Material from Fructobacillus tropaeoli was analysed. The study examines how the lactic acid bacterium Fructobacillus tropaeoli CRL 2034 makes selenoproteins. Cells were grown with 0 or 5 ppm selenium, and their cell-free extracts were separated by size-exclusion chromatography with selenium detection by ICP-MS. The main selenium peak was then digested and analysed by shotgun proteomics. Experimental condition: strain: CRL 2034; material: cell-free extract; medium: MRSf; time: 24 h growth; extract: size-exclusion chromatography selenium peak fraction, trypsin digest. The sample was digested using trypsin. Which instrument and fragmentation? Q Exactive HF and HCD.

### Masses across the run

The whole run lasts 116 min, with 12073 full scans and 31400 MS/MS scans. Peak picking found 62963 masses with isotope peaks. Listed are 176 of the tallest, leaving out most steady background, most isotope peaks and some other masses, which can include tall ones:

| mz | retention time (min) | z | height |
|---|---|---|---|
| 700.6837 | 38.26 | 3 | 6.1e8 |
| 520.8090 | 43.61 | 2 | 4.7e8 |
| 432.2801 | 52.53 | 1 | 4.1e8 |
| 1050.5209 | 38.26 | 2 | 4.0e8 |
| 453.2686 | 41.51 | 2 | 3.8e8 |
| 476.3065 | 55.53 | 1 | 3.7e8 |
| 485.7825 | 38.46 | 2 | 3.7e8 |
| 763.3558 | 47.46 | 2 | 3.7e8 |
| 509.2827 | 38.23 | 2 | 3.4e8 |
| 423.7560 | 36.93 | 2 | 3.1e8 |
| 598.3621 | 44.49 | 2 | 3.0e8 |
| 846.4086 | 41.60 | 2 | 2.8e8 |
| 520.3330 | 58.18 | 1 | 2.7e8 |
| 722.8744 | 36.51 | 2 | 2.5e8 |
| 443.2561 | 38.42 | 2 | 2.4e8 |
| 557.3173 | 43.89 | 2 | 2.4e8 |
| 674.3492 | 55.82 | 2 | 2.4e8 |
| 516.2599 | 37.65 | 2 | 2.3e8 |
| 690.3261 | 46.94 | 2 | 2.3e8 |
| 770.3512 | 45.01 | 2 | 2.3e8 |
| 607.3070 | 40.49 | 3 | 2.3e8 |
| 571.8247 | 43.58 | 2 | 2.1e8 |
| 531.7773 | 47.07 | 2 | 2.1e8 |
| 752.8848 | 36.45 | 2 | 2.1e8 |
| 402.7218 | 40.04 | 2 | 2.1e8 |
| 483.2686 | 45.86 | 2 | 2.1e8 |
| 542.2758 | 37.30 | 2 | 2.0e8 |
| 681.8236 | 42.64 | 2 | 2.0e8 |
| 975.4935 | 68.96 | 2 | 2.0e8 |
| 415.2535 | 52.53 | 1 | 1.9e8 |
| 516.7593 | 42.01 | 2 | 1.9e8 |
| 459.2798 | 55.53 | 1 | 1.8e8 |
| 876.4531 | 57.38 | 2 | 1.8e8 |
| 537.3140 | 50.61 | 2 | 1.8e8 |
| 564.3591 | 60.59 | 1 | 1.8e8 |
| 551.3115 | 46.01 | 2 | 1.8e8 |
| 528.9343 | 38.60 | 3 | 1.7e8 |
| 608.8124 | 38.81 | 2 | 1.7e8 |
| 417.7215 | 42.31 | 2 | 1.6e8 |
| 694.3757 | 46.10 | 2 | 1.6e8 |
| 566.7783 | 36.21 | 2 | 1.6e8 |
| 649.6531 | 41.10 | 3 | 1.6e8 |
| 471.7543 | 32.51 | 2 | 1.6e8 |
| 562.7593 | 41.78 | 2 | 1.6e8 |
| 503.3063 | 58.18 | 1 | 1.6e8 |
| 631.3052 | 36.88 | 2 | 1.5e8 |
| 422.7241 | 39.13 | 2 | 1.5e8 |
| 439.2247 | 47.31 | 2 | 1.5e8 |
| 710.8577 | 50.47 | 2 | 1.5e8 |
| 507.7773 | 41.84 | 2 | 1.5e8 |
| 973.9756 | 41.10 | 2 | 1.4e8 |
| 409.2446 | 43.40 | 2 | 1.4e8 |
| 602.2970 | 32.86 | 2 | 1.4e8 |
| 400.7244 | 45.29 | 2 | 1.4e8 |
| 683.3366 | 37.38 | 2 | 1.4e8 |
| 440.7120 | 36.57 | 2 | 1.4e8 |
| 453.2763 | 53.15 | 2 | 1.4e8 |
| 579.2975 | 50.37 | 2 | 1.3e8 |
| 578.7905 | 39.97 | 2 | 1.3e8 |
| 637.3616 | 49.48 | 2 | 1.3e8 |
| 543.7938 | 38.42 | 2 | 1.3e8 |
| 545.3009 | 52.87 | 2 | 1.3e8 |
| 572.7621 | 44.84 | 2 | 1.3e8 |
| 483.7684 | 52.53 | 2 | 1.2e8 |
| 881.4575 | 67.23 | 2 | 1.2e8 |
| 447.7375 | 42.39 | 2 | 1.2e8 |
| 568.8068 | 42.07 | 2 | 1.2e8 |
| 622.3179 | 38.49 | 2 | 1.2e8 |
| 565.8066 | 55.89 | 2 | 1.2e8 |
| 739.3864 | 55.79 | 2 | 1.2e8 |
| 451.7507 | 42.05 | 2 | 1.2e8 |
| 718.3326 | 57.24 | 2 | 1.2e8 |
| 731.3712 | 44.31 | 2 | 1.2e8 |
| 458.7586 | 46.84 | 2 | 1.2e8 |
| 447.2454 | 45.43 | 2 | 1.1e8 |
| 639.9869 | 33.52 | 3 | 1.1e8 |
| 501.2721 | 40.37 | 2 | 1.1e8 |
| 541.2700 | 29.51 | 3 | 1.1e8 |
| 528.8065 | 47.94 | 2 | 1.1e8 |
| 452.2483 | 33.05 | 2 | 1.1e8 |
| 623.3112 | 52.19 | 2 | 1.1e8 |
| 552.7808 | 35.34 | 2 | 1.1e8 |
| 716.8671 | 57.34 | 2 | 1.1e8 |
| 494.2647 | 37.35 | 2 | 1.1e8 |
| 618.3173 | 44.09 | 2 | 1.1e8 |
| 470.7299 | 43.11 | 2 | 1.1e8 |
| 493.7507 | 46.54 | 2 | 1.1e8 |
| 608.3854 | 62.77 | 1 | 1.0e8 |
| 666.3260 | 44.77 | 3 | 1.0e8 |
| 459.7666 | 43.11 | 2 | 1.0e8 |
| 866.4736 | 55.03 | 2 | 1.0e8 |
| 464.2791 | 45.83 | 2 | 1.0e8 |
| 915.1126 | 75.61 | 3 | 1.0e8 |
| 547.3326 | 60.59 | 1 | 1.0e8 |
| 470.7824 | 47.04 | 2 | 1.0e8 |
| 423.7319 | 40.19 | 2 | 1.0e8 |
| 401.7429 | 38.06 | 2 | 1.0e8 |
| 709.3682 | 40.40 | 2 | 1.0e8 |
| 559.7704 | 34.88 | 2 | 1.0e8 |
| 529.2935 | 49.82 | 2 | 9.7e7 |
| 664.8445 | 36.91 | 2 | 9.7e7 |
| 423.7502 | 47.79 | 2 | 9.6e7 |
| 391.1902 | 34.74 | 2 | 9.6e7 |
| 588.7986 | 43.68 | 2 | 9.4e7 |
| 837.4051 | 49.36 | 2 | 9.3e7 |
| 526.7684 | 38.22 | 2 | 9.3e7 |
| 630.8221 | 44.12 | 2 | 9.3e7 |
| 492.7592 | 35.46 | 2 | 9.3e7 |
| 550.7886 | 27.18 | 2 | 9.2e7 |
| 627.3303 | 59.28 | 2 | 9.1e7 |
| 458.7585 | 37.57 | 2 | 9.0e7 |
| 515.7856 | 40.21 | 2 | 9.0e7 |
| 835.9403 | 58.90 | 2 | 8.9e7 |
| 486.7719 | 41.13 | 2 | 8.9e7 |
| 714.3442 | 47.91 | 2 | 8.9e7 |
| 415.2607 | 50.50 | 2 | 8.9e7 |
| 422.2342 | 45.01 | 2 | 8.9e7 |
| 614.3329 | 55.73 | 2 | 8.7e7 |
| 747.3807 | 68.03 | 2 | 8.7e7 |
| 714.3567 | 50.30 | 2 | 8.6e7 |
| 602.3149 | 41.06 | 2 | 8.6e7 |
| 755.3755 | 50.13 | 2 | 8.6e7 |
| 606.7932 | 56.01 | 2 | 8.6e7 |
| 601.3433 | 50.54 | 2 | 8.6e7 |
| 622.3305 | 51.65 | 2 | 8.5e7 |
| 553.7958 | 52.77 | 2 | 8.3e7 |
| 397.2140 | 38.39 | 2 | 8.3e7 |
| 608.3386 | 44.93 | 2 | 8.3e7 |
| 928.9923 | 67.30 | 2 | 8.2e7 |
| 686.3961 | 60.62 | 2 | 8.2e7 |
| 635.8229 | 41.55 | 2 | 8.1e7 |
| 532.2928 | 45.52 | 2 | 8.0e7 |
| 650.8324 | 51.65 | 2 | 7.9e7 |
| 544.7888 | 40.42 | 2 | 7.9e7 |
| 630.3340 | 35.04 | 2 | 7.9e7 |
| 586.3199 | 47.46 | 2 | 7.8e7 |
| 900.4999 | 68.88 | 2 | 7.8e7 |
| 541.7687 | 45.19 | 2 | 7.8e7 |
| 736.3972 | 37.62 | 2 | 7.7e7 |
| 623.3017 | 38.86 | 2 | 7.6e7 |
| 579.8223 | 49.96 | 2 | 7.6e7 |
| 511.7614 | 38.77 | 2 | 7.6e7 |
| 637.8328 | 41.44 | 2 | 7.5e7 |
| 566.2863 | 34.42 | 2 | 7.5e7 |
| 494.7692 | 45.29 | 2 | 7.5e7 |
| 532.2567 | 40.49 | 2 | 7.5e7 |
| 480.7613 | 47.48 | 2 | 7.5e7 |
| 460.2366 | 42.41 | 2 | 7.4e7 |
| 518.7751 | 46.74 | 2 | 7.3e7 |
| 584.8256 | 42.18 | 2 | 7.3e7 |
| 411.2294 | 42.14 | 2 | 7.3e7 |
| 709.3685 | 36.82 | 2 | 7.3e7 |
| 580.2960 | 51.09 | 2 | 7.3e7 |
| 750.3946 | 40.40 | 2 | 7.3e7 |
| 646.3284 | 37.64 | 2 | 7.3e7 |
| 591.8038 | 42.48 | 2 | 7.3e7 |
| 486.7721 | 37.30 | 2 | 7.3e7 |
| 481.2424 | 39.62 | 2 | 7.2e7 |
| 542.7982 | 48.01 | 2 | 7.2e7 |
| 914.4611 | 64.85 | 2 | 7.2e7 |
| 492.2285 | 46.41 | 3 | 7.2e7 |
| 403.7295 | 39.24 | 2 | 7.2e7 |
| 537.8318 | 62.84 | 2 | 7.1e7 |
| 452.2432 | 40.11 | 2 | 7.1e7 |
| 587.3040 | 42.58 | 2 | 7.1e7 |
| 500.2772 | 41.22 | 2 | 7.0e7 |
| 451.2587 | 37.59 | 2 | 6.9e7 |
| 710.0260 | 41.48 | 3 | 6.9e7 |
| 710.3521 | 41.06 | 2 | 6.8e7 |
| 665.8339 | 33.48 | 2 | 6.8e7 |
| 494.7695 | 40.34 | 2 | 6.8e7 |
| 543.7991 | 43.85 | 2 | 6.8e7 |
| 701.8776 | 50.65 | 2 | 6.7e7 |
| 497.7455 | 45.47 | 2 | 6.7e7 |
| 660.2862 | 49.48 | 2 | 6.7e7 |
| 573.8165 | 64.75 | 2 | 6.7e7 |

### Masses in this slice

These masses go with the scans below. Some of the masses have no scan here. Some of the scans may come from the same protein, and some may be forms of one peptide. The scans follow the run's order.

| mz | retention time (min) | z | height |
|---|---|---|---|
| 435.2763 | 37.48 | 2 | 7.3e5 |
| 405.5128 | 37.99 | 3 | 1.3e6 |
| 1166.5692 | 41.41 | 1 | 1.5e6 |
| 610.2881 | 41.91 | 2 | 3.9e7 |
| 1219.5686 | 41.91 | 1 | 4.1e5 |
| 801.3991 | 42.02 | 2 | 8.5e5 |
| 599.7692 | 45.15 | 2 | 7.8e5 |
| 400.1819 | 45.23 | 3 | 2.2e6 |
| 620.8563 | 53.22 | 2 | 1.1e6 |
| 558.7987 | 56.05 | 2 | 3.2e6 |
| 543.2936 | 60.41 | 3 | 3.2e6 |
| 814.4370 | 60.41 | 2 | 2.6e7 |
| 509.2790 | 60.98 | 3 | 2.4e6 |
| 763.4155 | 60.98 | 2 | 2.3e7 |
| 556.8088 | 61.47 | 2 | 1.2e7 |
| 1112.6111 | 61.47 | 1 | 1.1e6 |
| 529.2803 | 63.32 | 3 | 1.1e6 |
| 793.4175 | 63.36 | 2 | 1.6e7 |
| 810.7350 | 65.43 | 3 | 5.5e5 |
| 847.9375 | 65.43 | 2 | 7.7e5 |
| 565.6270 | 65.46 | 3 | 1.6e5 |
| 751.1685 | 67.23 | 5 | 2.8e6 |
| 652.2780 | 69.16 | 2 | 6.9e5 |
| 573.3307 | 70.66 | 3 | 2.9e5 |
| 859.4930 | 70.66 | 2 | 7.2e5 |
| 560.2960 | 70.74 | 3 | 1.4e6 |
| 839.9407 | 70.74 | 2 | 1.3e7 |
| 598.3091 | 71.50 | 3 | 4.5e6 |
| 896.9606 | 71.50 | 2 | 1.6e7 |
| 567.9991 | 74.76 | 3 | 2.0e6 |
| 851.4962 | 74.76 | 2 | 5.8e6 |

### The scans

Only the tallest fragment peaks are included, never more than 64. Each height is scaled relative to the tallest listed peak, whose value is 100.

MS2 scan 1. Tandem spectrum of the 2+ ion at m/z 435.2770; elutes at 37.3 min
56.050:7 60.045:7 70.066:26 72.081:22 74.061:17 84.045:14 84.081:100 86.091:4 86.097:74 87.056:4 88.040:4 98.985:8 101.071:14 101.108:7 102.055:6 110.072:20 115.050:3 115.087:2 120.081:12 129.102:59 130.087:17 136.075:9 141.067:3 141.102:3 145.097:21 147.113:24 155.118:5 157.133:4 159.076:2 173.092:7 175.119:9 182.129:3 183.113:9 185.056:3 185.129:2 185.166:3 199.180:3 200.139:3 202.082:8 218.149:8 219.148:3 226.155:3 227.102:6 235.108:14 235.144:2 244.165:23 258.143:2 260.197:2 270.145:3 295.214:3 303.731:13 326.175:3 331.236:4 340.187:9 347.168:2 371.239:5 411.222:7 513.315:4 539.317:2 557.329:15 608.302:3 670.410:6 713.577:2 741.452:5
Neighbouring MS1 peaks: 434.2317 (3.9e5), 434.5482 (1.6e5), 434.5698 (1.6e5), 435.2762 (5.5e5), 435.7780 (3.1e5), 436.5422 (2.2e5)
Identified fragments:
- P immonium, 70.066
- E-H2O immonium, 84.045
- K-NH3 immonium, 84.081
- L/I immonium, 86.097
- a1, 101.108
- E immonium, 102.055
- y1-H2O, 129.102
- y1-NH3, 130.087
- y1, 147.113
- b2-H2O, 182.129
- b2-NH3, 183.113
- b2, 200.139
- y2, 218.149
- b3-H2O, 295.214
- y3, 331.236
- int. LPE, 340.187
- int. ALPE, 411.222
- b5, 539.317
- y5, 557.329
- y6, 670.410
- y7, 741.452
Best candidate: KALPELAK
Estimated confidence: confident
Lower-ranked matches: n/a
Source protein: inorganic diphosphatase (R53137_KAKDMLNK_00141, A0ABN9YN58)

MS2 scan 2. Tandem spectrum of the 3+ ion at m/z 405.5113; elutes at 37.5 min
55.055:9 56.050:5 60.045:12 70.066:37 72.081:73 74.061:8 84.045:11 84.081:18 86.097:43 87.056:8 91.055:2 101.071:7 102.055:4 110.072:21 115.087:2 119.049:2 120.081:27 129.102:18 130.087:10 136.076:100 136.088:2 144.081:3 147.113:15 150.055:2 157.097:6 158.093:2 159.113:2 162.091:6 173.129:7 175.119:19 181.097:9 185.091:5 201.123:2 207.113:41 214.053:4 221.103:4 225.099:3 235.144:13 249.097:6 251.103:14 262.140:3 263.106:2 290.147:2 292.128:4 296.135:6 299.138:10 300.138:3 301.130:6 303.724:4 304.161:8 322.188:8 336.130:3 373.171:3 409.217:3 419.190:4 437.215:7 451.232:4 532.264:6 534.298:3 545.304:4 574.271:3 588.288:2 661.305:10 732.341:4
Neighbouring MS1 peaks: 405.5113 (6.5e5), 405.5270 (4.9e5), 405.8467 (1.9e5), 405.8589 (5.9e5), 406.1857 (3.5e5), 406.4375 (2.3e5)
Identified fragments:
- a1, 60.045
- T immonium, 74.061
- E-H2O immonium, 84.045
- E immonium, 102.055
- H immonium, 110.072
- F immonium, 120.081
- y1-NH3, 158.093
- y1, 175.119
- a2, 207.113
- y2, 322.188
- b4-CH4SO, 419.190
- y3, 451.232
- y4, 588.288
- y6, 732.341
Best candidate: SFTM(+15.99)GSHEFR
Estimated confidence: probable
Lower-ranked matches: n/a
Source protein: inorganic diphosphatase (R53137_KAKDMLNK_00141, A0ABN9YN58)

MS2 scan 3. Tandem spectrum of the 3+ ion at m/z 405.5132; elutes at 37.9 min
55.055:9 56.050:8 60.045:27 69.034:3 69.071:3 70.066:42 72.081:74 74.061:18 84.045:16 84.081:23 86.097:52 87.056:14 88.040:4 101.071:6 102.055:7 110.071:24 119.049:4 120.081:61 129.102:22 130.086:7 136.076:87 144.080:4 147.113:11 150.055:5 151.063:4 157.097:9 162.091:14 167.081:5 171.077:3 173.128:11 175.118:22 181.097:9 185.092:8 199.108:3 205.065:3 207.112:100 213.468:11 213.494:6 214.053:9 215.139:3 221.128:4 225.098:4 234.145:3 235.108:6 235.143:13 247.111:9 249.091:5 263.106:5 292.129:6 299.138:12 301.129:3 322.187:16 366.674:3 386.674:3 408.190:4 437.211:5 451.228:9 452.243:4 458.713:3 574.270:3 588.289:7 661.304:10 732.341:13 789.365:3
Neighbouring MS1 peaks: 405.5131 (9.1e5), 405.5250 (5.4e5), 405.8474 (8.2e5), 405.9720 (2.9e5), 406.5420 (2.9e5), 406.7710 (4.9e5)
The same precursor as scan 2 and at about the same time. The peaks in common include that scan's y1, y2, y3, y4 and y6.
Identified fragments:
- a1, 60.045
- T immonium, 74.061
- E-H2O immonium, 84.045
- E immonium, 102.055
- H immonium, 110.071
- F immonium, 120.081
- y1, 175.118
- a2, 207.112
- b2, 235.108
- y2, 322.187
- y6++, 366.674
- y3, 451.228
- y4, 588.289
- y6, 732.341
Best candidate: SFTM(+15.99)GSHEFR
Estimated confidence: confident
Lower-ranked matches: n/a
Source protein: inorganic diphosphatase (R53137_KAKDMLNK_00141, A0ABN9YN58)

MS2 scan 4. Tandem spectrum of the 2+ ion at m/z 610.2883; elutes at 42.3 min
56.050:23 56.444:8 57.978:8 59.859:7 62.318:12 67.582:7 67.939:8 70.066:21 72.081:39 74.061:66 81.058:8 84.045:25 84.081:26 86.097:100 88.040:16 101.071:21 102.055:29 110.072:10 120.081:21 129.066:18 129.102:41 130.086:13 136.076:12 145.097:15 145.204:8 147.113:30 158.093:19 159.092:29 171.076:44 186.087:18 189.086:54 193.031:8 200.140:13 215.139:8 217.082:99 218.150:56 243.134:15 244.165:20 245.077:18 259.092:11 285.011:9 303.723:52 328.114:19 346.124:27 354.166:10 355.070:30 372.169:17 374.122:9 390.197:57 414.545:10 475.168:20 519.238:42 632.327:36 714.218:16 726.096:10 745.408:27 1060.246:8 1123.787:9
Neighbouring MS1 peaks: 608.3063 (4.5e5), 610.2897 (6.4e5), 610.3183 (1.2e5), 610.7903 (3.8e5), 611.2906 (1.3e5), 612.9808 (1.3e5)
Identified fragments:
- a1, 74.061
- E-H2O immonium, 84.045
- K-NH3 immonium, 84.081
- L/I immonium, 86.097
- D immonium, 88.040
- E immonium, 102.055
- y1-H2O, 129.102
- y1-NH3, 130.086
- y1, 147.113
- a2, 189.086
- y2-H2O, 200.140
- int. EL-CO, 215.139
- b2, 217.082
- y2, 218.150
- int. EL, 243.134
- int. DE, 245.077
- int. EE, 259.092
- b3-H2O, 328.114
- b3, 346.124
- int. DEE, 374.122
- y4, 390.197
- b4, 475.168
- y5, 519.238
- y6, 632.327
- y7, 745.408
Best candidate: TDEELLEGDAK
Estimated confidence: confident
Lower-ranked matches: n/a
Source protein: inorganic diphosphatase (R53137_KAKDMLNK_00141, A0ABN9YN58)

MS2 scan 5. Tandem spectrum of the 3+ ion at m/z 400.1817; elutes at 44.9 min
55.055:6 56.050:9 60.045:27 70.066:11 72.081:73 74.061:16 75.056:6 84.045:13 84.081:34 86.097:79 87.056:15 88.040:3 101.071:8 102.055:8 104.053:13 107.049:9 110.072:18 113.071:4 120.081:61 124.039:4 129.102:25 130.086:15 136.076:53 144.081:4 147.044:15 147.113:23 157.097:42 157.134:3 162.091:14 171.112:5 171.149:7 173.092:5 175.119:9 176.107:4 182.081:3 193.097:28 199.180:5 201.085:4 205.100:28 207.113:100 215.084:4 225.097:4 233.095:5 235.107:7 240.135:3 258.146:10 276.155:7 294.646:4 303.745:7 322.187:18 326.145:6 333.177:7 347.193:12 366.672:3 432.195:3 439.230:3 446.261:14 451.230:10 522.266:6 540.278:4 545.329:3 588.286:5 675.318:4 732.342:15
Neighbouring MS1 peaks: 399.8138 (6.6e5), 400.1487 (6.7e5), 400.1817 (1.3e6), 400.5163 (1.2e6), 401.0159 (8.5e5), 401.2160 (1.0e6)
Against scan 2, the neutral mass is about 15.99 Da lighter. The peaks in common include that scan's y1, y2, y3, y4 and y6.
Identified fragments:
- a1, 60.045
- T immonium, 74.061
- E-H2O immonium, 84.045
- E immonium, 102.055
- M immonium, 104.053
- H immonium, 110.072
- F immonium, 120.081
- y1, 175.119
- a2, 207.113
- b2, 235.107
- y4++, 294.646
- y2, 322.187
- y6++, 366.672
- y7++, 432.195
- y3, 451.230
- y4, 588.286
- y5, 675.318
- y6, 732.342
Best candidate: SFTMGSHEFR
Estimated confidence: confident
Lower-ranked matches: n/a
Source protein: inorganic diphosphatase (R53137_KAKDMLNK_00141, A0ABN9YN58)

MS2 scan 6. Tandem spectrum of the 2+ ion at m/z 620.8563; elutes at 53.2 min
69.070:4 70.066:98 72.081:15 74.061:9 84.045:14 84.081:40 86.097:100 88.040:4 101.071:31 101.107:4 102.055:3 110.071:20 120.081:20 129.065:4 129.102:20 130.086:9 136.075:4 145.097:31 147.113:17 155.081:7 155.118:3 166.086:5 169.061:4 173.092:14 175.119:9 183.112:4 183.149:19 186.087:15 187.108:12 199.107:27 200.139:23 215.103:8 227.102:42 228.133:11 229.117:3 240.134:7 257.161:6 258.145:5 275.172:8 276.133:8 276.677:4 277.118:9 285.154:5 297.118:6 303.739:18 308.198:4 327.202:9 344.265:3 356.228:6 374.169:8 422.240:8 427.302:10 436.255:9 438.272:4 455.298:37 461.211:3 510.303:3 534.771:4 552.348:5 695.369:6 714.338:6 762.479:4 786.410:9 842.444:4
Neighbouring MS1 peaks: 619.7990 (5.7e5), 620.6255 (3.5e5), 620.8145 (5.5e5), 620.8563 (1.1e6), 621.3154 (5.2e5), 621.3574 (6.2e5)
Identified fragments:
- P immonium, 70.066
- V immonium, 72.081
- Q-NH3 immonium, 84.045
- K-NH3 immonium, 84.081
- L/I immonium, 86.097
- Q immonium, 101.071
- a1, 101.107
- F immonium, 120.081
- y1, 166.086
- b2-NH3, 240.134
- b2, 257.161
- y2-H2O, 276.133
- b5++, 276.677
- y2-NH3, 277.118
- int. PPL, 308.198
- int. QVV, 327.202
- b3, 356.228
- a4, 427.302
- int. PPLQ, 436.255
- b4-NH3, 438.272
- b4, 455.298
- y4-H2O, 461.211
- b5, 552.348
- b7, 762.479
- y7, 786.410
Best candidate: KQVVPPLQGQF
Estimated confidence: confident
Lower-ranked matches: n/a
Source protein: inorganic diphosphatase (R53137_KAKDMLNK_00141, A0ABN9YN58)

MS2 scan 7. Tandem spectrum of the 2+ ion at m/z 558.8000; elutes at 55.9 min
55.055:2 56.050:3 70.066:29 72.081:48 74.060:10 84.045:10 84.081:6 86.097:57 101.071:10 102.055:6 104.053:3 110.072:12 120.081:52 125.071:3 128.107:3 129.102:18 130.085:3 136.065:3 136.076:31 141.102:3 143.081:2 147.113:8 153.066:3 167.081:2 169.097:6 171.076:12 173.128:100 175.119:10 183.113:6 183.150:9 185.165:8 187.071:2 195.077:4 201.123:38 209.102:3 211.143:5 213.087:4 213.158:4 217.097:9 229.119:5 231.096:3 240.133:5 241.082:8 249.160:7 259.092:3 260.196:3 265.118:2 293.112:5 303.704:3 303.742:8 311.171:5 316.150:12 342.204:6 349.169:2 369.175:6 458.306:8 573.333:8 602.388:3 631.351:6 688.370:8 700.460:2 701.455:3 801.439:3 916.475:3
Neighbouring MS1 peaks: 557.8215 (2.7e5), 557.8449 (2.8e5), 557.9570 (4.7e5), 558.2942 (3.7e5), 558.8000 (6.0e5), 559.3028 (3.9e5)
Identified fragments:
- V immonium, 72.081
- a1, 74.060
- L/I immonium, 86.097
- a2, 173.128
- y1, 175.119
- b2-H2O, 183.113
- int. VL-CO, 185.165
- b2, 201.123
- int. VL, 213.158
- int. DI, 229.119
- b3, 316.150
- y4, 458.306
- y5, 573.333
- y6, 688.370
- y7, 801.439
- y8, 916.475
Best candidate: TVDIDDVLAR
Estimated confidence: confident
Lower-ranked matches: n/a
Source protein: inorganic diphosphatase (R53137_KAKDMLNK_00141, A0ABN9YN58)

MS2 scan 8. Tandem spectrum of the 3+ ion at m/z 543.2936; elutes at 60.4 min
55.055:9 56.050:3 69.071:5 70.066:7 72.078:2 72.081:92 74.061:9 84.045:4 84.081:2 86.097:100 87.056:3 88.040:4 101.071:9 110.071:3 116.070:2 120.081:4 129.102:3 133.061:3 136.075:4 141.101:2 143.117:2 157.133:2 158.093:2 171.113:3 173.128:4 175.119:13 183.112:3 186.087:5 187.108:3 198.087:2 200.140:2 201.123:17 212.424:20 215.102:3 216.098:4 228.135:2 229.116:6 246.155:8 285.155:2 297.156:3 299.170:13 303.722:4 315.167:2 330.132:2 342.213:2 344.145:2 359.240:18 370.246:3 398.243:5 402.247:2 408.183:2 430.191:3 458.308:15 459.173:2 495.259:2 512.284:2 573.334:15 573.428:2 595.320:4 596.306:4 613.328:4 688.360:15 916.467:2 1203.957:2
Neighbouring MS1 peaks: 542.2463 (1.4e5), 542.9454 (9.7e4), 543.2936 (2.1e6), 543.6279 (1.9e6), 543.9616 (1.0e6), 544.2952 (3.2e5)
Relative to scan 7, this peptide measures about 511.27 Da heavier. Shared peaks include scan 7's y1, y4, y5, y6 and y8.
Identified fragments:
- V immonium, 72.081
- T immonium, 74.061
- Q-NH3 immonium, 84.045
- L/I immonium, 86.097
- N immonium, 87.056
- D immonium, 88.040
- Q immonium, 101.071
- a2, 143.117
- y1-NH3, 158.093
- b2, 171.113
- int. TV-CO, 173.128
- y1, 175.119
- int. TV-H2O, 183.112
- int. GQ, 186.087
- int. VD-CO, 187.108
- int. NT-H2O, 198.087
- int. QV-CO, 200.140
- int. TV, 201.123
- int. VD, 215.102
- int. NT, 216.098
- int. QV, 228.135
- int. DI, 229.116
- y2, 246.155
- int. GQV, 285.155
- int. VNT-H2O, 297.156
- b3, 299.170
- int. VNT, 315.167
- int. DDV, 330.132
- y3-NH3, 342.213
- int. DID, 344.145
- y3, 359.240
- a4, 370.246
- b4, 398.243
- int. NTVD, 430.191
- y4, 458.308
- int. DIDD, 459.173
- b5-NH3, 495.259
- b5, 512.284
- y5, 573.334
- b6-H2O, 595.320
- b6-NH3, 596.306
- b6, 613.328
- y6, 688.360
- y8, 916.467
Best candidate: IGQVNTVDIDDVLAR
Estimated confidence: confident
Lower-ranked matches: n/a
Source protein: inorganic diphosphatase (R53137_KAKDMLNK_00141, A0ABN9YN58)

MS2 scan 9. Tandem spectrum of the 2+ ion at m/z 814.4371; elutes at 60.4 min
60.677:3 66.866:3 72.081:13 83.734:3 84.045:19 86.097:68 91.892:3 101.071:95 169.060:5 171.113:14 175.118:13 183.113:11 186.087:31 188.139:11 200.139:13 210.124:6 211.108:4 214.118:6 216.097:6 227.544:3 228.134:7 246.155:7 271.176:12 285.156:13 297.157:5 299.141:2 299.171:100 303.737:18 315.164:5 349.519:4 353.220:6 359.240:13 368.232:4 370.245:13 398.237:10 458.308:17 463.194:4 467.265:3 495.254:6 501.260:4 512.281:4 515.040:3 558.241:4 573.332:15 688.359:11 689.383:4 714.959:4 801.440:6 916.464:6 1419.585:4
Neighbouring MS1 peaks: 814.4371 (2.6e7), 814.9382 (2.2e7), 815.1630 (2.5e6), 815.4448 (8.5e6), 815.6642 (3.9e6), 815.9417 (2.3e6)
Same neutral mass as scan 8, in a different charge state and at about the same time. Shared peaks include that scan's b5, y1, y2, y3, y4, y5, y6 and y8.
Identified fragments:
- V immonium, 72.081
- Q-NH3 immonium, 84.045
- L/I immonium, 86.097
- Q immonium, 101.071
- b2, 171.113
- y1, 175.118
- int. GQ, 186.087
- int. QV-CO, 200.139
- int. VN, 214.118
- int. NT, 216.097
- int. QV, 228.134
- y2, 246.155
- a3, 271.176
- int. GQV, 285.156
- int. VNT-H2O, 297.157
- b3, 299.171
- int. VNT, 315.164
- y3, 359.240
- a4, 370.245
- b4, 398.237
- y4, 458.308
- b5-NH3, 495.254
- b5, 512.281
- y5, 573.332
- y6, 688.359
- y7, 801.440
- y8, 916.464
Best candidate: IGQVNTVDIDDVLAR
Estimated confidence: confident
Lower-ranked matches: n/a
Source protein: inorganic diphosphatase (R53137_KAKDMLNK_00141, A0ABN9YN58)

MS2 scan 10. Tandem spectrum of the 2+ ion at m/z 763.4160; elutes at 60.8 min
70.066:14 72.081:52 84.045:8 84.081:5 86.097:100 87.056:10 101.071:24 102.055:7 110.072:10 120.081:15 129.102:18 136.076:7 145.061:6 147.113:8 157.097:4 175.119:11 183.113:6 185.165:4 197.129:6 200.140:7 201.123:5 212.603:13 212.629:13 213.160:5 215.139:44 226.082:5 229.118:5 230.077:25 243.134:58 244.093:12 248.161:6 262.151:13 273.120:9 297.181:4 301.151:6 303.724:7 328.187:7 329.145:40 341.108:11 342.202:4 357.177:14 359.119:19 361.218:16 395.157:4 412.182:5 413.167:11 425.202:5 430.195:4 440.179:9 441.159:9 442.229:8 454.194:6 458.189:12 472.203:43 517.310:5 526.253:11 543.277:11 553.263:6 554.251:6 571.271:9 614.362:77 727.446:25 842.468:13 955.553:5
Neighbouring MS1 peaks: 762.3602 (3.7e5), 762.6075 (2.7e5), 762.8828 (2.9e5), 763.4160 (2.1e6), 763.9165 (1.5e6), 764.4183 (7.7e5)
Identified fragments:
- P immonium, 70.066
- V immonium, 72.081
- E-H2O immonium, 84.045
- L/I immonium, 86.097
- N immonium, 87.056
- E immonium, 102.055
- int. GV-CO, 129.102
- int. GV, 157.097
- y1, 175.119
- int. VI-CO, 185.165
- int. ID-CO, 201.123
- int. VI, 213.160
- a2, 215.139
- int. EN-H2O, 226.082
- int. ID, 229.118
- int. ND, 230.077
- b2, 243.134
- int. EN, 244.093
- y2, 262.151
- int. DVI, 328.187
- int. NDV, 329.145
- int. END-H2O, 341.108
- int. IDL, 342.202
- b3, 357.177
- int. END, 359.119
- y3, 361.218
- int. NDVI, 442.229
- b4-H2O, 454.194
- int. ENDV, 458.189
- b4, 472.203
- y5, 517.310
- a5, 543.277
- b5-H2O, 553.263
- b5-NH3, 554.251
- b5, 571.271
- y6, 614.362
- y7, 727.446
- y8, 842.468
- y9, 955.553
Best candidate: LENDVIDLPGVVSR
Estimated confidence: confident
Lower-ranked matches: n/a
Source protein: inorganic diphosphatase (R53137_KAKDMLNK_00141, A0ABN9YN58)

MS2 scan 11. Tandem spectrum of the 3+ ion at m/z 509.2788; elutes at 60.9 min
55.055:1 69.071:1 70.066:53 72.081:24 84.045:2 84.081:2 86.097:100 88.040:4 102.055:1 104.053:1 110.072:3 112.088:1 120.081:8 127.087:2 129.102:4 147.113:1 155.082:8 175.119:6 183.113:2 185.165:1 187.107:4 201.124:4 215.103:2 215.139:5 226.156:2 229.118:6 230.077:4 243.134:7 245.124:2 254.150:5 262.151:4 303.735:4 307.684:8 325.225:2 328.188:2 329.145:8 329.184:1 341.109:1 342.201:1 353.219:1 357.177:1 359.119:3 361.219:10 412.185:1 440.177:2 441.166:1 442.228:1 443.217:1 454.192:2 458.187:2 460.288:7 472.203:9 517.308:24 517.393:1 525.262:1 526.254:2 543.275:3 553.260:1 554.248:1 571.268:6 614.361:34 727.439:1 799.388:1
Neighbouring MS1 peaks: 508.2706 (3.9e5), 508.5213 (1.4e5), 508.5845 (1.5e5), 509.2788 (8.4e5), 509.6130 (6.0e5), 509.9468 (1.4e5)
The same neutral mass as scan 10, in a different charge state and at about the same time. Recurring here: that scan's b4, b5, y1, y2, y3, y5, y6 and y7.
Identified fragments:
- P immonium, 70.066
- V immonium, 72.081
- E-H2O immonium, 84.045
- L/I immonium, 86.097
- D immonium, 88.040
- E immonium, 102.055
- R-NH3 immonium, 112.088
- int. PG-CO, 127.087
- int. PG, 155.082
- y1, 175.119
- int. VS, 187.107
- int. ID-CO, 201.124
- int. DV, 215.103
- a2, 215.139
- int. ID, 229.118
- int. ND, 230.077
- b2, 243.134
- y2-NH3, 245.124
- int. PGV, 254.150
- y2, 262.151
- y6++, 307.684
- int. DVI, 328.188
- int. NDV, 329.145
- a3, 329.184
- int. END-H2O, 341.109
- int. IDL, 342.201
- int. PGVV, 353.219
- b3, 357.177
- int. END, 359.119
- y3, 361.219
- int. NDVI, 442.228
- int. DVID, 443.217
- b4-H2O, 454.192
- int. ENDV, 458.187
- y4, 460.288
- b4, 472.203
- y5, 517.308
- a5, 543.275
- b5-H2O, 553.260
- b5-NH3, 554.248
- b5, 571.268
- y6, 614.361
- y7, 727.439
- b7, 799.388
Best candidate: LENDVIDLPGVVSR
Estimated confidence: confident
Lower-ranked matches: n/a
Source protein: inorganic diphosphatase (R53137_KAKDMLNK_00141, A0ABN9YN58)

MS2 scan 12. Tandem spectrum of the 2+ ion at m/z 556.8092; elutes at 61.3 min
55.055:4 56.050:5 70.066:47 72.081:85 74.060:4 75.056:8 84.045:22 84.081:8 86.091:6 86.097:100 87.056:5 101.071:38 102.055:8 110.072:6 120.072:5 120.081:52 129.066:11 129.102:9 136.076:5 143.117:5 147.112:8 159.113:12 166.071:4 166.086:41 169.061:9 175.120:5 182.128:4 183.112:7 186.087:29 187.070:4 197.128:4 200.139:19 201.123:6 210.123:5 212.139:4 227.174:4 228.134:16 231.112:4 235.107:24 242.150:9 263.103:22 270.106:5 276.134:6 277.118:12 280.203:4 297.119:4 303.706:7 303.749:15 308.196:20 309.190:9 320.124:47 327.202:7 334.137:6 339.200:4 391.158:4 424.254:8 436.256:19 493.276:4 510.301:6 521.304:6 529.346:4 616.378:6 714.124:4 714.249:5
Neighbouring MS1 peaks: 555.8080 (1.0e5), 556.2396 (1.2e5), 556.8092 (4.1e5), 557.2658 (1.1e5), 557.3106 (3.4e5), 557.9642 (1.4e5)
Against scan 6, the neutral mass is about 128.09 Da lighter. Recurring here: that scan's y1. Moved by the same mass: scan 6's b3 to 228.134 (b2 here), b4 to 327.202 (b3 here), b5 to 424.254 (b4 here).
Identified fragments:
- P immonium, 70.066
- V immonium, 72.081
- Q-NH3 immonium, 84.045
- L/I immonium, 86.097
- a1, 101.071
- F immonium, 120.081
- y1, 166.086
- int. QG, 186.087
- int. VP, 197.128
- a2, 200.139
- b2-H2O, 210.123
- b2, 228.134
- int. LQ, 242.150
- y2-H2O, 276.134
- y2-NH3, 277.118
- int. PPL, 308.196
- b3-H2O, 309.190
- b3, 327.202
- y3-NH3, 334.137
- int. PLQ, 339.200
- b4, 424.254
- int. PPLQ, 436.256
- int. PPLQG, 493.276
- b5, 521.304
- b6-H2O, 616.378
Best candidate: QVVPPLQGQF
Estimated confidence: confident
Lower-ranked matches: n/a
Source protein: inorganic diphosphatase (R53137_KAKDMLNK_00141, A0ABN9YN58)

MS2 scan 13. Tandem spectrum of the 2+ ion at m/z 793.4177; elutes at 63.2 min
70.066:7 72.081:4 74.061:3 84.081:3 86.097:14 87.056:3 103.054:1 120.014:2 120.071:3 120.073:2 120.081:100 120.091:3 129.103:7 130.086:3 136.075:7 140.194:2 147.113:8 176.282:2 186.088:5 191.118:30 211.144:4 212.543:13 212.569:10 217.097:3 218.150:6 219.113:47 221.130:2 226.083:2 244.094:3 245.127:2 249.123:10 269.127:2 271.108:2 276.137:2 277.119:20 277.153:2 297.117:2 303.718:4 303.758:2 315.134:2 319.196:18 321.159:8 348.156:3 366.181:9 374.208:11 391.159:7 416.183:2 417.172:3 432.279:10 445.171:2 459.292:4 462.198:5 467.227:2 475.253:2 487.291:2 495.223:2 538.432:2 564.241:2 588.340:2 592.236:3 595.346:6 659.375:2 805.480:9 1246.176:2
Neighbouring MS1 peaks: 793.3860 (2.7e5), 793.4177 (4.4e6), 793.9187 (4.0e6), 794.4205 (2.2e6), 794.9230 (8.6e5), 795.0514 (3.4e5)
Identified fragments:
- P immonium, 70.066
- T immonium, 74.061
- K-NH3 immonium, 84.081
- L/I immonium, 86.097
- N immonium, 87.056
- F immonium, 120.081
- y1-H2O, 129.103
- y1-NH3, 130.086
- Y immonium, 136.075
- y1, 147.113
- int. NA, 186.088
- a2, 191.118
- int. PL, 211.144
- y2, 218.150
- b2, 219.113
- int. EN-H2O, 226.083
- int. EN, 244.094
- int. FE-CO, 249.123
- int. FE, 277.119
- int. LY, 277.153
- y3, 319.196
- int. AFE, 348.156
- b3, 366.181
- int. PLY, 374.208
- int. FEN, 391.159
- y4, 432.279
- int. AFEN, 462.198
- a4, 467.227
- int. TPLY, 475.253
- int. PLYI, 487.291
- b4, 495.223
- int. PLYIT, 588.340
- b5-NH3, 592.236
- y5, 595.346
- int. PLYITA, 659.375
- y7, 805.480
Best candidate: FAFENATPLYITAK
Estimated confidence: confident
Lower-ranked matches: n/a
Source protein: inorganic diphosphatase (R53137_KAKDMLNK_00141, A0ABN9YN58)

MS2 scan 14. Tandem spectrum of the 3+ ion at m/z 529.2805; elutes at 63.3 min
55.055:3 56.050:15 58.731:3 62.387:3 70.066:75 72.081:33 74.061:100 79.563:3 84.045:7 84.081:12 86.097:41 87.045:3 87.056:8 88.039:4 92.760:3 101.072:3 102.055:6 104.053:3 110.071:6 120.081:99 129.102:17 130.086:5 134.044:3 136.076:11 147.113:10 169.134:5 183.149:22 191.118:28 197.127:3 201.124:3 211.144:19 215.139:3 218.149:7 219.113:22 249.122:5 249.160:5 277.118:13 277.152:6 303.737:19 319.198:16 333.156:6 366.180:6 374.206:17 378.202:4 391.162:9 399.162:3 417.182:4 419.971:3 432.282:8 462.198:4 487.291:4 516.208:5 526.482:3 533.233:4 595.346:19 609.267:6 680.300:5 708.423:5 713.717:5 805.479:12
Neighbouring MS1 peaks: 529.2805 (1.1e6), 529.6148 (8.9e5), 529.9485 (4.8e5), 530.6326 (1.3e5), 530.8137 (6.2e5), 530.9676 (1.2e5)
Same neutral mass as scan 13, at another charge and at about the same time. Shared peaks include scan 13's b2, b3, y1, y2, y3, y4, y5 and y7.
Identified fragments:
- P immonium, 70.066
- y1++, 74.061
- E-H2O immonium, 84.045
- K-NH3 immonium, 84.081
- L/I immonium, 86.097
- N immonium, 87.056
- E immonium, 102.055
- F immonium, 120.081
- y1-H2O, 129.102
- y1-NH3, 130.086
- Y immonium, 136.076
- y1, 147.113
- int. PL-CO, 183.149
- a2, 191.118
- int. IT-H2O, 197.127
- y2-NH3, 201.124
- int. PL, 211.144
- int. IT, 215.139
- y2, 218.149
- b2, 219.113
- int. FE-CO, 249.122
- int. FE, 277.118
- y3, 319.198
- b3, 366.180
- int. PLY, 374.206
- int. YIT, 378.202
- int. FEN, 391.162
- y4, 432.282
- int. AFEN, 462.198
- int. PLYI, 487.291
- y5, 595.346
- b5, 609.267
- b6, 680.300
- y6, 708.423
- y7, 805.479
Best candidate: FAFENATPLYITAK
Estimated confidence: confident
Lower-ranked matches: n/a
Source protein: inorganic diphosphatase (R53137_KAKDMLNK_00141, A0ABN9YN58)

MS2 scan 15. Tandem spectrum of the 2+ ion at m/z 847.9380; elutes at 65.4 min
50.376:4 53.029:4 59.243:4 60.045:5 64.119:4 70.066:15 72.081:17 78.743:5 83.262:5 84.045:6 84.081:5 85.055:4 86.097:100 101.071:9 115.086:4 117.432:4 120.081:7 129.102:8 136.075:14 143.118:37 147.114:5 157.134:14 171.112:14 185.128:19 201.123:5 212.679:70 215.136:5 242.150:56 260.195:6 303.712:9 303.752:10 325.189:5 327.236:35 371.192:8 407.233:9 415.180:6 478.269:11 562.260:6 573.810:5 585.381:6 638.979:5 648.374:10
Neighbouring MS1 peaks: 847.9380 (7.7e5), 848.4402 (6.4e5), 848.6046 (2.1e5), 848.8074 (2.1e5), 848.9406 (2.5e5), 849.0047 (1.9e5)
Identified fragments:
- E-H2O immonium, 84.045
- K-NH3 immonium, 84.081
- L/I immonium, 86.097
- y1-H2O, 129.102
- Y immonium, 136.075
- int. GI-CO, 143.118
- y1, 147.114
- a2, 157.134
- int. GI, 171.112
- b2, 185.128
- b3, 242.150
- y2, 260.195
- int. AGIE, 371.192
- y3, 407.233
- int. GIED, 415.180
- y4, 478.269
- y6, 648.374
Best candidate: IAGIEDLDGYGLAM(+15.99)LK
Estimated confidence: probable
Lower-ranked matches: n/a
Source protein: inorganic diphosphatase (R53137_KAKDMLNK_00141, A0ABN9YN58)

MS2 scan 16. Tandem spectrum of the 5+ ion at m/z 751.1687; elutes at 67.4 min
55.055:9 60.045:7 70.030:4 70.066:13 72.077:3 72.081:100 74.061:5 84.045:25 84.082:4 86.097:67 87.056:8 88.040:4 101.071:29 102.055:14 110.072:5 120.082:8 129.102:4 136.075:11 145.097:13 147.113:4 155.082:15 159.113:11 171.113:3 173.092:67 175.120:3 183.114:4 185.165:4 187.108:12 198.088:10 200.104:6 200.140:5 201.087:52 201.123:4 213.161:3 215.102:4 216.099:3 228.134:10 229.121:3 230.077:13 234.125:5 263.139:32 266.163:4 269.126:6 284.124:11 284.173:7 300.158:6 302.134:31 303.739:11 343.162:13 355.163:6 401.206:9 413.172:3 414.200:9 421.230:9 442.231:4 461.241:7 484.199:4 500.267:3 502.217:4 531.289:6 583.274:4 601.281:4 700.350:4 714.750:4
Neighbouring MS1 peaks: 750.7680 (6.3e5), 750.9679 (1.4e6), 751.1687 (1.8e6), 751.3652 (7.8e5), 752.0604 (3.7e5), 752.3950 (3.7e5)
Identified fragments:
- S immonium, 60.045
- V immonium, 72.081
- y1++, 74.061
- E-H2O immonium, 84.045
- K-NH3 immonium, 84.082
- L/I immonium, 86.097
- N immonium, 87.056
- D immonium, 88.040
- Q immonium, 101.071
- E immonium, 102.055
- H immonium, 110.072
- y1-H2O, 129.102
- Y immonium, 136.075
- y1, 147.113
- int. SV-CO, 159.113
- int. GI, 171.113
- a2, 173.092
- int. VL-CO, 185.165
- int. SV, 187.108
- int. QS-H2O, 198.088
- int. AQ, 200.104
- int. NL-CO, 200.140
- b2, 201.087
- int. EV-CO, 201.123
- int. VL, 213.161
- int. VD, 215.102
- int. QS, 216.099
- int. NL, 228.134
- int. EV, 229.121
- int. DN, 230.077
- int. VY, 263.139
- y2-H2O, 266.163
- b3-H2O, 284.124
- y2, 284.173
- int. AEV, 300.158
- b3, 302.134
- int. DNL, 343.162
- b4-H2O, 355.163
- int. TAEV, 401.206
- int. DNLA, 414.200
- y3, 421.230
- int. VDNL, 442.231
- b5-H2O, 484.199
- b5, 502.217
- b6-H2O, 583.274
- b6, 601.281
- b7, 700.350
Best candidate: AETAEVVLVDHNEAAQSVDNLADVQVYGIYDHHK at M+2
Estimated confidence: possible
Lower-ranked matches: n/a
Source protein: inorganic diphosphatase (R53137_KAKDMLNK_00141, A0ABN9YN58), if the peptide is right

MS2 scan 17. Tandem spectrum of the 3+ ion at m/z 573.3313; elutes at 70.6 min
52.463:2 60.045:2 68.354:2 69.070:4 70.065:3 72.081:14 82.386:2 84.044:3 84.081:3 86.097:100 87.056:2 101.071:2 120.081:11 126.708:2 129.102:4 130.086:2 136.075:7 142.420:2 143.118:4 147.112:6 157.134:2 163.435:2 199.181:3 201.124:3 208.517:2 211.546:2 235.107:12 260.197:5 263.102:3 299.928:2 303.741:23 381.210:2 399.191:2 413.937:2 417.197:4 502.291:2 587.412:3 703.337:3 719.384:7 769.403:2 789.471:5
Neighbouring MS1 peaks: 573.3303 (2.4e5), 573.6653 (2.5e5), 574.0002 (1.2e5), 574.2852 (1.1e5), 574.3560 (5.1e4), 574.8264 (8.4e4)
Identified fragments:
- S immonium, 60.045
- V immonium, 72.081
- K-NH3 immonium, 84.081
- L/I immonium, 86.097
- y1-H2O, 129.102
- y1-NH3, 130.086
- a2, 143.118
- y1, 147.112
- int. IS, 201.124
- y2, 260.197
- int. ISDT, 417.197
- y5, 587.412
- b8, 703.337
- y7, 789.471
Best candidate: VAGM(+15.99)LASGLISDTLLLK
Estimated confidence: probable
Lower-ranked matches: n/a
Source protein: inorganic diphosphatase (R53137_KAKDMLNK_00141, A0ABN9YN58)

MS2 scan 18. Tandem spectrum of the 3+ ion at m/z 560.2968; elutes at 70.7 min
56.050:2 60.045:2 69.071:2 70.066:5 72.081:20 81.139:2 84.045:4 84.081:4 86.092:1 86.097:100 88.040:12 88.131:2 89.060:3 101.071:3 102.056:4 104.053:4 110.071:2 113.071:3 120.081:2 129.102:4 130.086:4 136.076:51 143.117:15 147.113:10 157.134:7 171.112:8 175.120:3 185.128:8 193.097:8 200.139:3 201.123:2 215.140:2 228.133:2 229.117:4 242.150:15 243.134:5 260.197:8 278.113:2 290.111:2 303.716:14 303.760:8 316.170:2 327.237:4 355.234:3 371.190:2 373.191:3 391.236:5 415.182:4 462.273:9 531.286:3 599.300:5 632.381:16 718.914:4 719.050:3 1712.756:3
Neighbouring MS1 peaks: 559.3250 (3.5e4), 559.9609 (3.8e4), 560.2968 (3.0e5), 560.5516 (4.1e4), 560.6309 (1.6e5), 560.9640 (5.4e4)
Compared with scan 15, the neutral mass is about 15.99 Da lighter. Shared peaks include that scan's b2, b3, y1 and y2. Shifted by that mass: scan 15's y3 to 391.236, y4 to 462.273, y6 to 632.381.
Identified fragments:
- E-H2O immonium, 84.045
- K-NH3 immonium, 84.081
- L/I immonium, 86.097
- D immonium, 88.040
- E immonium, 102.056
- M immonium, 104.053
- y1-H2O, 129.102
- y1-NH3, 130.086
- Y immonium, 136.076
- int. GI-CO, 143.117
- y1, 147.113
- a2, 157.134
- int. GI, 171.112
- b2, 185.128
- int. DL-CO, 201.123
- int. IE-CO, 215.140
- int. DL, 229.117
- b3, 242.150
- int. IE, 243.134
- y2, 260.197
- int. GYG, 278.113
- int. LAM, 316.170
- a4, 327.237
- b4, 355.234
- int. AGIE, 371.190
- int. GLAM, 373.191
- y3, 391.236
- int. GIED, 415.182
- y4, 462.273
- b6, 599.300
- y6, 632.381
Best candidate: IAGIEDLDGYGLAMLK
Estimated confidence: confident
Lower-ranked matches: n/a
Source protein: inorganic diphosphatase (R53137_KAKDMLNK_00141, A0ABN9YN58)

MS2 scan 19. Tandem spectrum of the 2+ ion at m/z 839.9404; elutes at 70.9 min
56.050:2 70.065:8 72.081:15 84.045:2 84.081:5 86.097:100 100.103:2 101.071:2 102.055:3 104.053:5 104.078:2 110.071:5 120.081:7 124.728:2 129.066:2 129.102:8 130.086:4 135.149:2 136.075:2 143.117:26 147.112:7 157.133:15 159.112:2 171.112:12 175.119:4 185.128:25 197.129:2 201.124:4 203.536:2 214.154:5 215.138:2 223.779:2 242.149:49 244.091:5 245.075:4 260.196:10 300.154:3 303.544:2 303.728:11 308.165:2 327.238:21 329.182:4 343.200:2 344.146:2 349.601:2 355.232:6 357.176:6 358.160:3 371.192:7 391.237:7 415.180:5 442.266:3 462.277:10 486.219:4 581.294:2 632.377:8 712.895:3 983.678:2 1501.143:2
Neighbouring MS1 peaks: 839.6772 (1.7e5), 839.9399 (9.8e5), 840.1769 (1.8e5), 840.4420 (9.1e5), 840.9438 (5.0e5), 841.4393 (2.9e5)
The same neutral mass as scan 18, in a different charge state and at about the same time. Recurring here: scan 18's b2, b3, b4, y1, y2, y3, y4 and y6.
Identified fragments:
- E-H2O immonium, 84.045
- K-NH3 immonium, 84.081
- L/I immonium, 86.097
- int. AG-CO, 101.071
- E immonium, 102.055
- M immonium, 104.053
- int. AG, 129.066
- y1-H2O, 129.102
- y1-NH3, 130.086
- Y immonium, 136.075
- int. GI-CO, 143.117
- y1, 147.112
- a2, 157.133
- int. GI, 171.112
- b2, 185.128
- a3, 214.154
- b3, 242.149
- int. ED, 245.075
- y2, 260.196
- int. GIE, 300.154
- a4, 327.238
- int. DLD, 344.146
- b4, 355.232
- int. IED, 358.160
- int. AGIE, 371.192
- y3, 391.237
- int. GIED, 415.180
- y4, 462.277
- b6-H2O, 581.294
- y6, 632.377
Best candidate: IAGIEDLDGYGLAMLK
Estimated confidence: confident
Lower-ranked matches: n/a
Source protein: inorganic diphosphatase (R53137_KAKDMLNK_00141, A0ABN9YN58)

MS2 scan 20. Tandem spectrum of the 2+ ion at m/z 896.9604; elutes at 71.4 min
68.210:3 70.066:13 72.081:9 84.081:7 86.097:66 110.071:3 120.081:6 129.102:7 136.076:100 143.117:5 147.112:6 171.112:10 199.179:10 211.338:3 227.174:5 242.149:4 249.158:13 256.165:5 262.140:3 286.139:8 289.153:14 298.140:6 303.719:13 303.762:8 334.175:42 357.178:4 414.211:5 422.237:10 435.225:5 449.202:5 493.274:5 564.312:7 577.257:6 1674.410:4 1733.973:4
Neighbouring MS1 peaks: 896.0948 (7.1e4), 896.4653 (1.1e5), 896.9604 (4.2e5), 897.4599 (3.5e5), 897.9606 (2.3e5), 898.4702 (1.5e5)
Identified fragments:
- P immonium, 70.066
- K-NH3 immonium, 84.081
- L/I immonium, 86.097
- F immonium, 120.081
- y1-H2O, 129.102
- Y immonium, 136.076
- a2, 143.117
- y1, 147.112
- b2, 171.112
- int. IGD, 286.139
- int. APE, 298.140
- b3, 334.175
- int. IGDA, 357.178
- y4, 422.237
- int. YIGD, 449.202
- y5, 493.274
- y6, 564.312
Best candidate: GLYIGDAPEAIEAAFGAK
Estimated confidence: probable
Lower-ranked matches: n/a
Source protein: inorganic diphosphatase (R53137_KAKDMLNK_00141, A0ABN9YN58)

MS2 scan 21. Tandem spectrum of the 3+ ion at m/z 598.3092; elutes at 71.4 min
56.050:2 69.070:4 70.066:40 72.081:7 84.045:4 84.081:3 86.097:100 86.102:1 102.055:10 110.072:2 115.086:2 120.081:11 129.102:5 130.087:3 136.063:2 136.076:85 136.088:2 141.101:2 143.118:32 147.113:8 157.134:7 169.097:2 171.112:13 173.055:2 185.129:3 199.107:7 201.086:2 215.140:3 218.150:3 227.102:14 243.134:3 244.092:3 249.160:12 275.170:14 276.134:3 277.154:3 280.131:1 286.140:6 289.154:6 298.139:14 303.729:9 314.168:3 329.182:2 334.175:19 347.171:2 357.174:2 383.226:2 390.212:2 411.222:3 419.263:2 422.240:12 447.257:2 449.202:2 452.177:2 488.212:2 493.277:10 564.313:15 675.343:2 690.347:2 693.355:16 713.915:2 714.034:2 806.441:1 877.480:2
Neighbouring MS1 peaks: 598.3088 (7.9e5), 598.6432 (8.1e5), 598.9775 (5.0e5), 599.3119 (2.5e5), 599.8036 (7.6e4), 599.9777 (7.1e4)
Same neutral mass as scan 20, in a different charge state and at about the same time. Shared peaks include that scan's b2, b3, y1, y4, y5 and y6.
Identified fragments:
- P immonium, 70.066
- E-H2O immonium, 84.045
- K-NH3 immonium, 84.081
- L/I immonium, 86.097
- E immonium, 102.055
- F immonium, 120.081
- y1-H2O, 129.102
- y1-NH3, 130.087
- Y immonium, 136.076
- int. AP-CO, 141.101
- a2, 143.118
- y1, 147.113
- int. AI-CO, 157.134
- int. AP, 169.097
- b2, 171.112
- int. GD, 173.055
- int. AI, 185.129
- int. PE-CO, 199.107
- int. EA, 201.086
- int. IE-CO, 215.140
- y2, 218.150
- int. PE, 227.102
- int. IE, 243.134
- int. GDA, 244.092
- int. LY-CO, 249.160
- y3, 275.170
- int. AFG, 276.134
- int. LY, 277.154
- int. APE-H2O, 280.131
- int. IGD, 286.140
- int. APE, 298.139
- int. EAI, 314.168
- b3, 334.175
- int. AAFG, 347.171
- int. IGDA, 357.174
- int. PEAI, 411.222
- a4, 419.263
- y4, 422.240
- b4, 447.257
- int. YIGD, 449.202
- y5, 493.277
- y6, 564.313
- y7-H2O, 675.343
- b7, 690.347
- y7, 693.355
- y8, 806.441
- y9, 877.480
Best candidate: GLYIGDAPEAIEAAFGAK
Estimated confidence: confident
Lower-ranked matches: n/a
Source protein: inorganic diphosphatase (R53137_KAKDMLNK_00141, A0ABN9YN58)

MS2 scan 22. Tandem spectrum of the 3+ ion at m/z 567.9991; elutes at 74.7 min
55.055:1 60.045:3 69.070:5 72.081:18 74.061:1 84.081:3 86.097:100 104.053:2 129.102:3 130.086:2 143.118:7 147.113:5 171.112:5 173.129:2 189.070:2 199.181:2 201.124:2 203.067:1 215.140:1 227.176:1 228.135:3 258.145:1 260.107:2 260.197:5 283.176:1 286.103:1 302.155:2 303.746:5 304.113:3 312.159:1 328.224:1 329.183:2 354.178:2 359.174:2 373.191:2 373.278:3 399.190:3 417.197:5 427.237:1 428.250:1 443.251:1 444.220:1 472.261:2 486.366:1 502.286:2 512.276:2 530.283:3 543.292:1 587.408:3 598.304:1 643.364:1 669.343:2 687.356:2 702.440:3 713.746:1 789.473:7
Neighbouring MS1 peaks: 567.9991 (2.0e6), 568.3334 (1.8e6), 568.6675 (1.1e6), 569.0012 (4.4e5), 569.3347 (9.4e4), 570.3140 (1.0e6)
Compared with scan 17, this peptide measures about 16.00 Da lighter. Shared peaks include scan 17's y1, y2, y5 and y7. Shifted by that mass: scan 17's b8 to 687.356.
Identified fragments:
- S immonium, 60.045
- V immonium, 72.081
- y1++, 74.061
- K-NH3 immonium, 84.081
- L/I immonium, 86.097
- M immonium, 104.053
- y1-H2O, 129.102
- y1-NH3, 130.086
- a2, 143.118
- y1, 147.113
- b2, 171.112
- int. IS-CO, 173.129
- int. GM, 189.070
- int. LI-CO, 199.181
- int. IS, 201.124
- int. SD, 203.067
- int. TL, 215.140
- int. LI, 227.176
- b3, 228.135
- int. SGL, 258.145
- int. AGM, 260.107
- y2, 260.197
- int. SDT-H2O, 286.103
- int. GML, 302.155
- int. SDT, 304.113
- int. TLL, 328.224
- int. LASG, 329.183
- b4, 359.174
- int. AGML, 373.191
- y3, 373.278
- int. ISDT, 417.197
- int. DTLL, 443.251
- b5, 472.261
- y4, 486.366
- b6, 543.292
- y5, 587.408
- b8-H2O, 669.343
- b8, 687.356
- y6, 702.440
- y7, 789.473
Best candidate: VAGMLASGLISDTLLLK
Estimated confidence: confident
Lower-ranked matches: n/a
Source protein: inorganic diphosphatase (R53137_KAKDMLNK_00141, A0ABN9YN58)

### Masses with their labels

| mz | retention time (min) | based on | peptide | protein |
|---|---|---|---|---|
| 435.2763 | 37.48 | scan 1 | KALPELAK | inorganic diphosphatase (A0ABN9YN58) |
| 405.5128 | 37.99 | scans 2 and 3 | SFTM(+15.99)GSHEFR | inorganic diphosphatase (A0ABN9YN58) |
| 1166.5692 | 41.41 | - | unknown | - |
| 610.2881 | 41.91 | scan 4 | TDEELLEGDAK | inorganic diphosphatase (A0ABN9YN58) |
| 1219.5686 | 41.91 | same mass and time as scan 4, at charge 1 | TDEELLEGDAK | inorganic diphosphatase (A0ABN9YN58) |
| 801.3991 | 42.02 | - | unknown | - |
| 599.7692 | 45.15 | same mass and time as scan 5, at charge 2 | SFTMGSHEFR | inorganic diphosphatase (A0ABN9YN58) |
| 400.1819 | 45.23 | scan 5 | SFTMGSHEFR | inorganic diphosphatase (A0ABN9YN58) |
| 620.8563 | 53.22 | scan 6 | KQVVPPLQGQF | inorganic diphosphatase (A0ABN9YN58) |
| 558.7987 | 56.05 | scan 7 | TVDIDDVLAR | inorganic diphosphatase (A0ABN9YN58) |
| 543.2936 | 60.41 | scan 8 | IGQVNTVDIDDVLAR | inorganic diphosphatase (A0ABN9YN58) |
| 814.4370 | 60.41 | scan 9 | IGQVNTVDIDDVLAR | inorganic diphosphatase (A0ABN9YN58) |
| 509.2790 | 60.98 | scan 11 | LENDVIDLPGVVSR | inorganic diphosphatase (A0ABN9YN58) |
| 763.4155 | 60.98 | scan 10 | LENDVIDLPGVVSR | inorganic diphosphatase (A0ABN9YN58) |
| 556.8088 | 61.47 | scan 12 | QVVPPLQGQF | inorganic diphosphatase (A0ABN9YN58) |
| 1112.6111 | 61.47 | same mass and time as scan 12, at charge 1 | QVVPPLQGQF | inorganic diphosphatase (A0ABN9YN58) |
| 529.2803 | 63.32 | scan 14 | FAFENATPLYITAK | inorganic diphosphatase (A0ABN9YN58) |
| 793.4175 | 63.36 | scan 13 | FAFENATPLYITAK | inorganic diphosphatase (A0ABN9YN58) |
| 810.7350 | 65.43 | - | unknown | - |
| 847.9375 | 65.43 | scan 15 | IAGIEDLDGYGLAM(+15.99)LK | inorganic diphosphatase (A0ABN9YN58) |
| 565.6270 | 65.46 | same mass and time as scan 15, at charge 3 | IAGIEDLDGYGLAM(+15.99)LK | inorganic diphosphatase (A0ABN9YN58) |
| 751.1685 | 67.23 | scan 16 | AETAEVVLVDHNEAAQSVDNLADVQVYGIYDHHK at M+2 (uncertain) | inorganic diphosphatase (A0ABN9YN58), if the peptide is right |
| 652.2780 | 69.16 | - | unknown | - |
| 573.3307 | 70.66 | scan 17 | VAGM(+15.99)LASGLISDTLLLK | inorganic diphosphatase (A0ABN9YN58) |
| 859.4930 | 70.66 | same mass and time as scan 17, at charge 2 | VAGM(+15.99)LASGLISDTLLLK | inorganic diphosphatase (A0ABN9YN58) |
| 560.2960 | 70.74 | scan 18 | IAGIEDLDGYGLAMLK | inorganic diphosphatase (A0ABN9YN58) |
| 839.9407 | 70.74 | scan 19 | IAGIEDLDGYGLAMLK | inorganic diphosphatase (A0ABN9YN58) |
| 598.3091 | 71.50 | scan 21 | GLYIGDAPEAIEAAFGAK | inorganic diphosphatase (A0ABN9YN58) |
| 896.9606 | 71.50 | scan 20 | GLYIGDAPEAIEAAFGAK | inorganic diphosphatase (A0ABN9YN58) |
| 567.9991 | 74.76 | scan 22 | VAGMLASGLISDTLLLK | inorganic diphosphatase (A0ABN9YN58) |
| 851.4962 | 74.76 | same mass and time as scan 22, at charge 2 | VAGMLASGLISDTLLLK | inorganic diphosphatase (A0ABN9YN58) |

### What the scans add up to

- Scans 1, 2, 3, 4, 5, 6, 7, 8, 9, 10, 11, 12, 13, 14, 15, 17, 18, 19, 20, 21 and 22: 12 peptides of inorganic diphosphatase (R53137_KAKDMLNK_00141, A0ABN9YN58). These scans cover residues 98-111, 135-151, 161-184, 193-228, 258-289 and 291-301 of its 301 residues. Scan 16 may belong here too.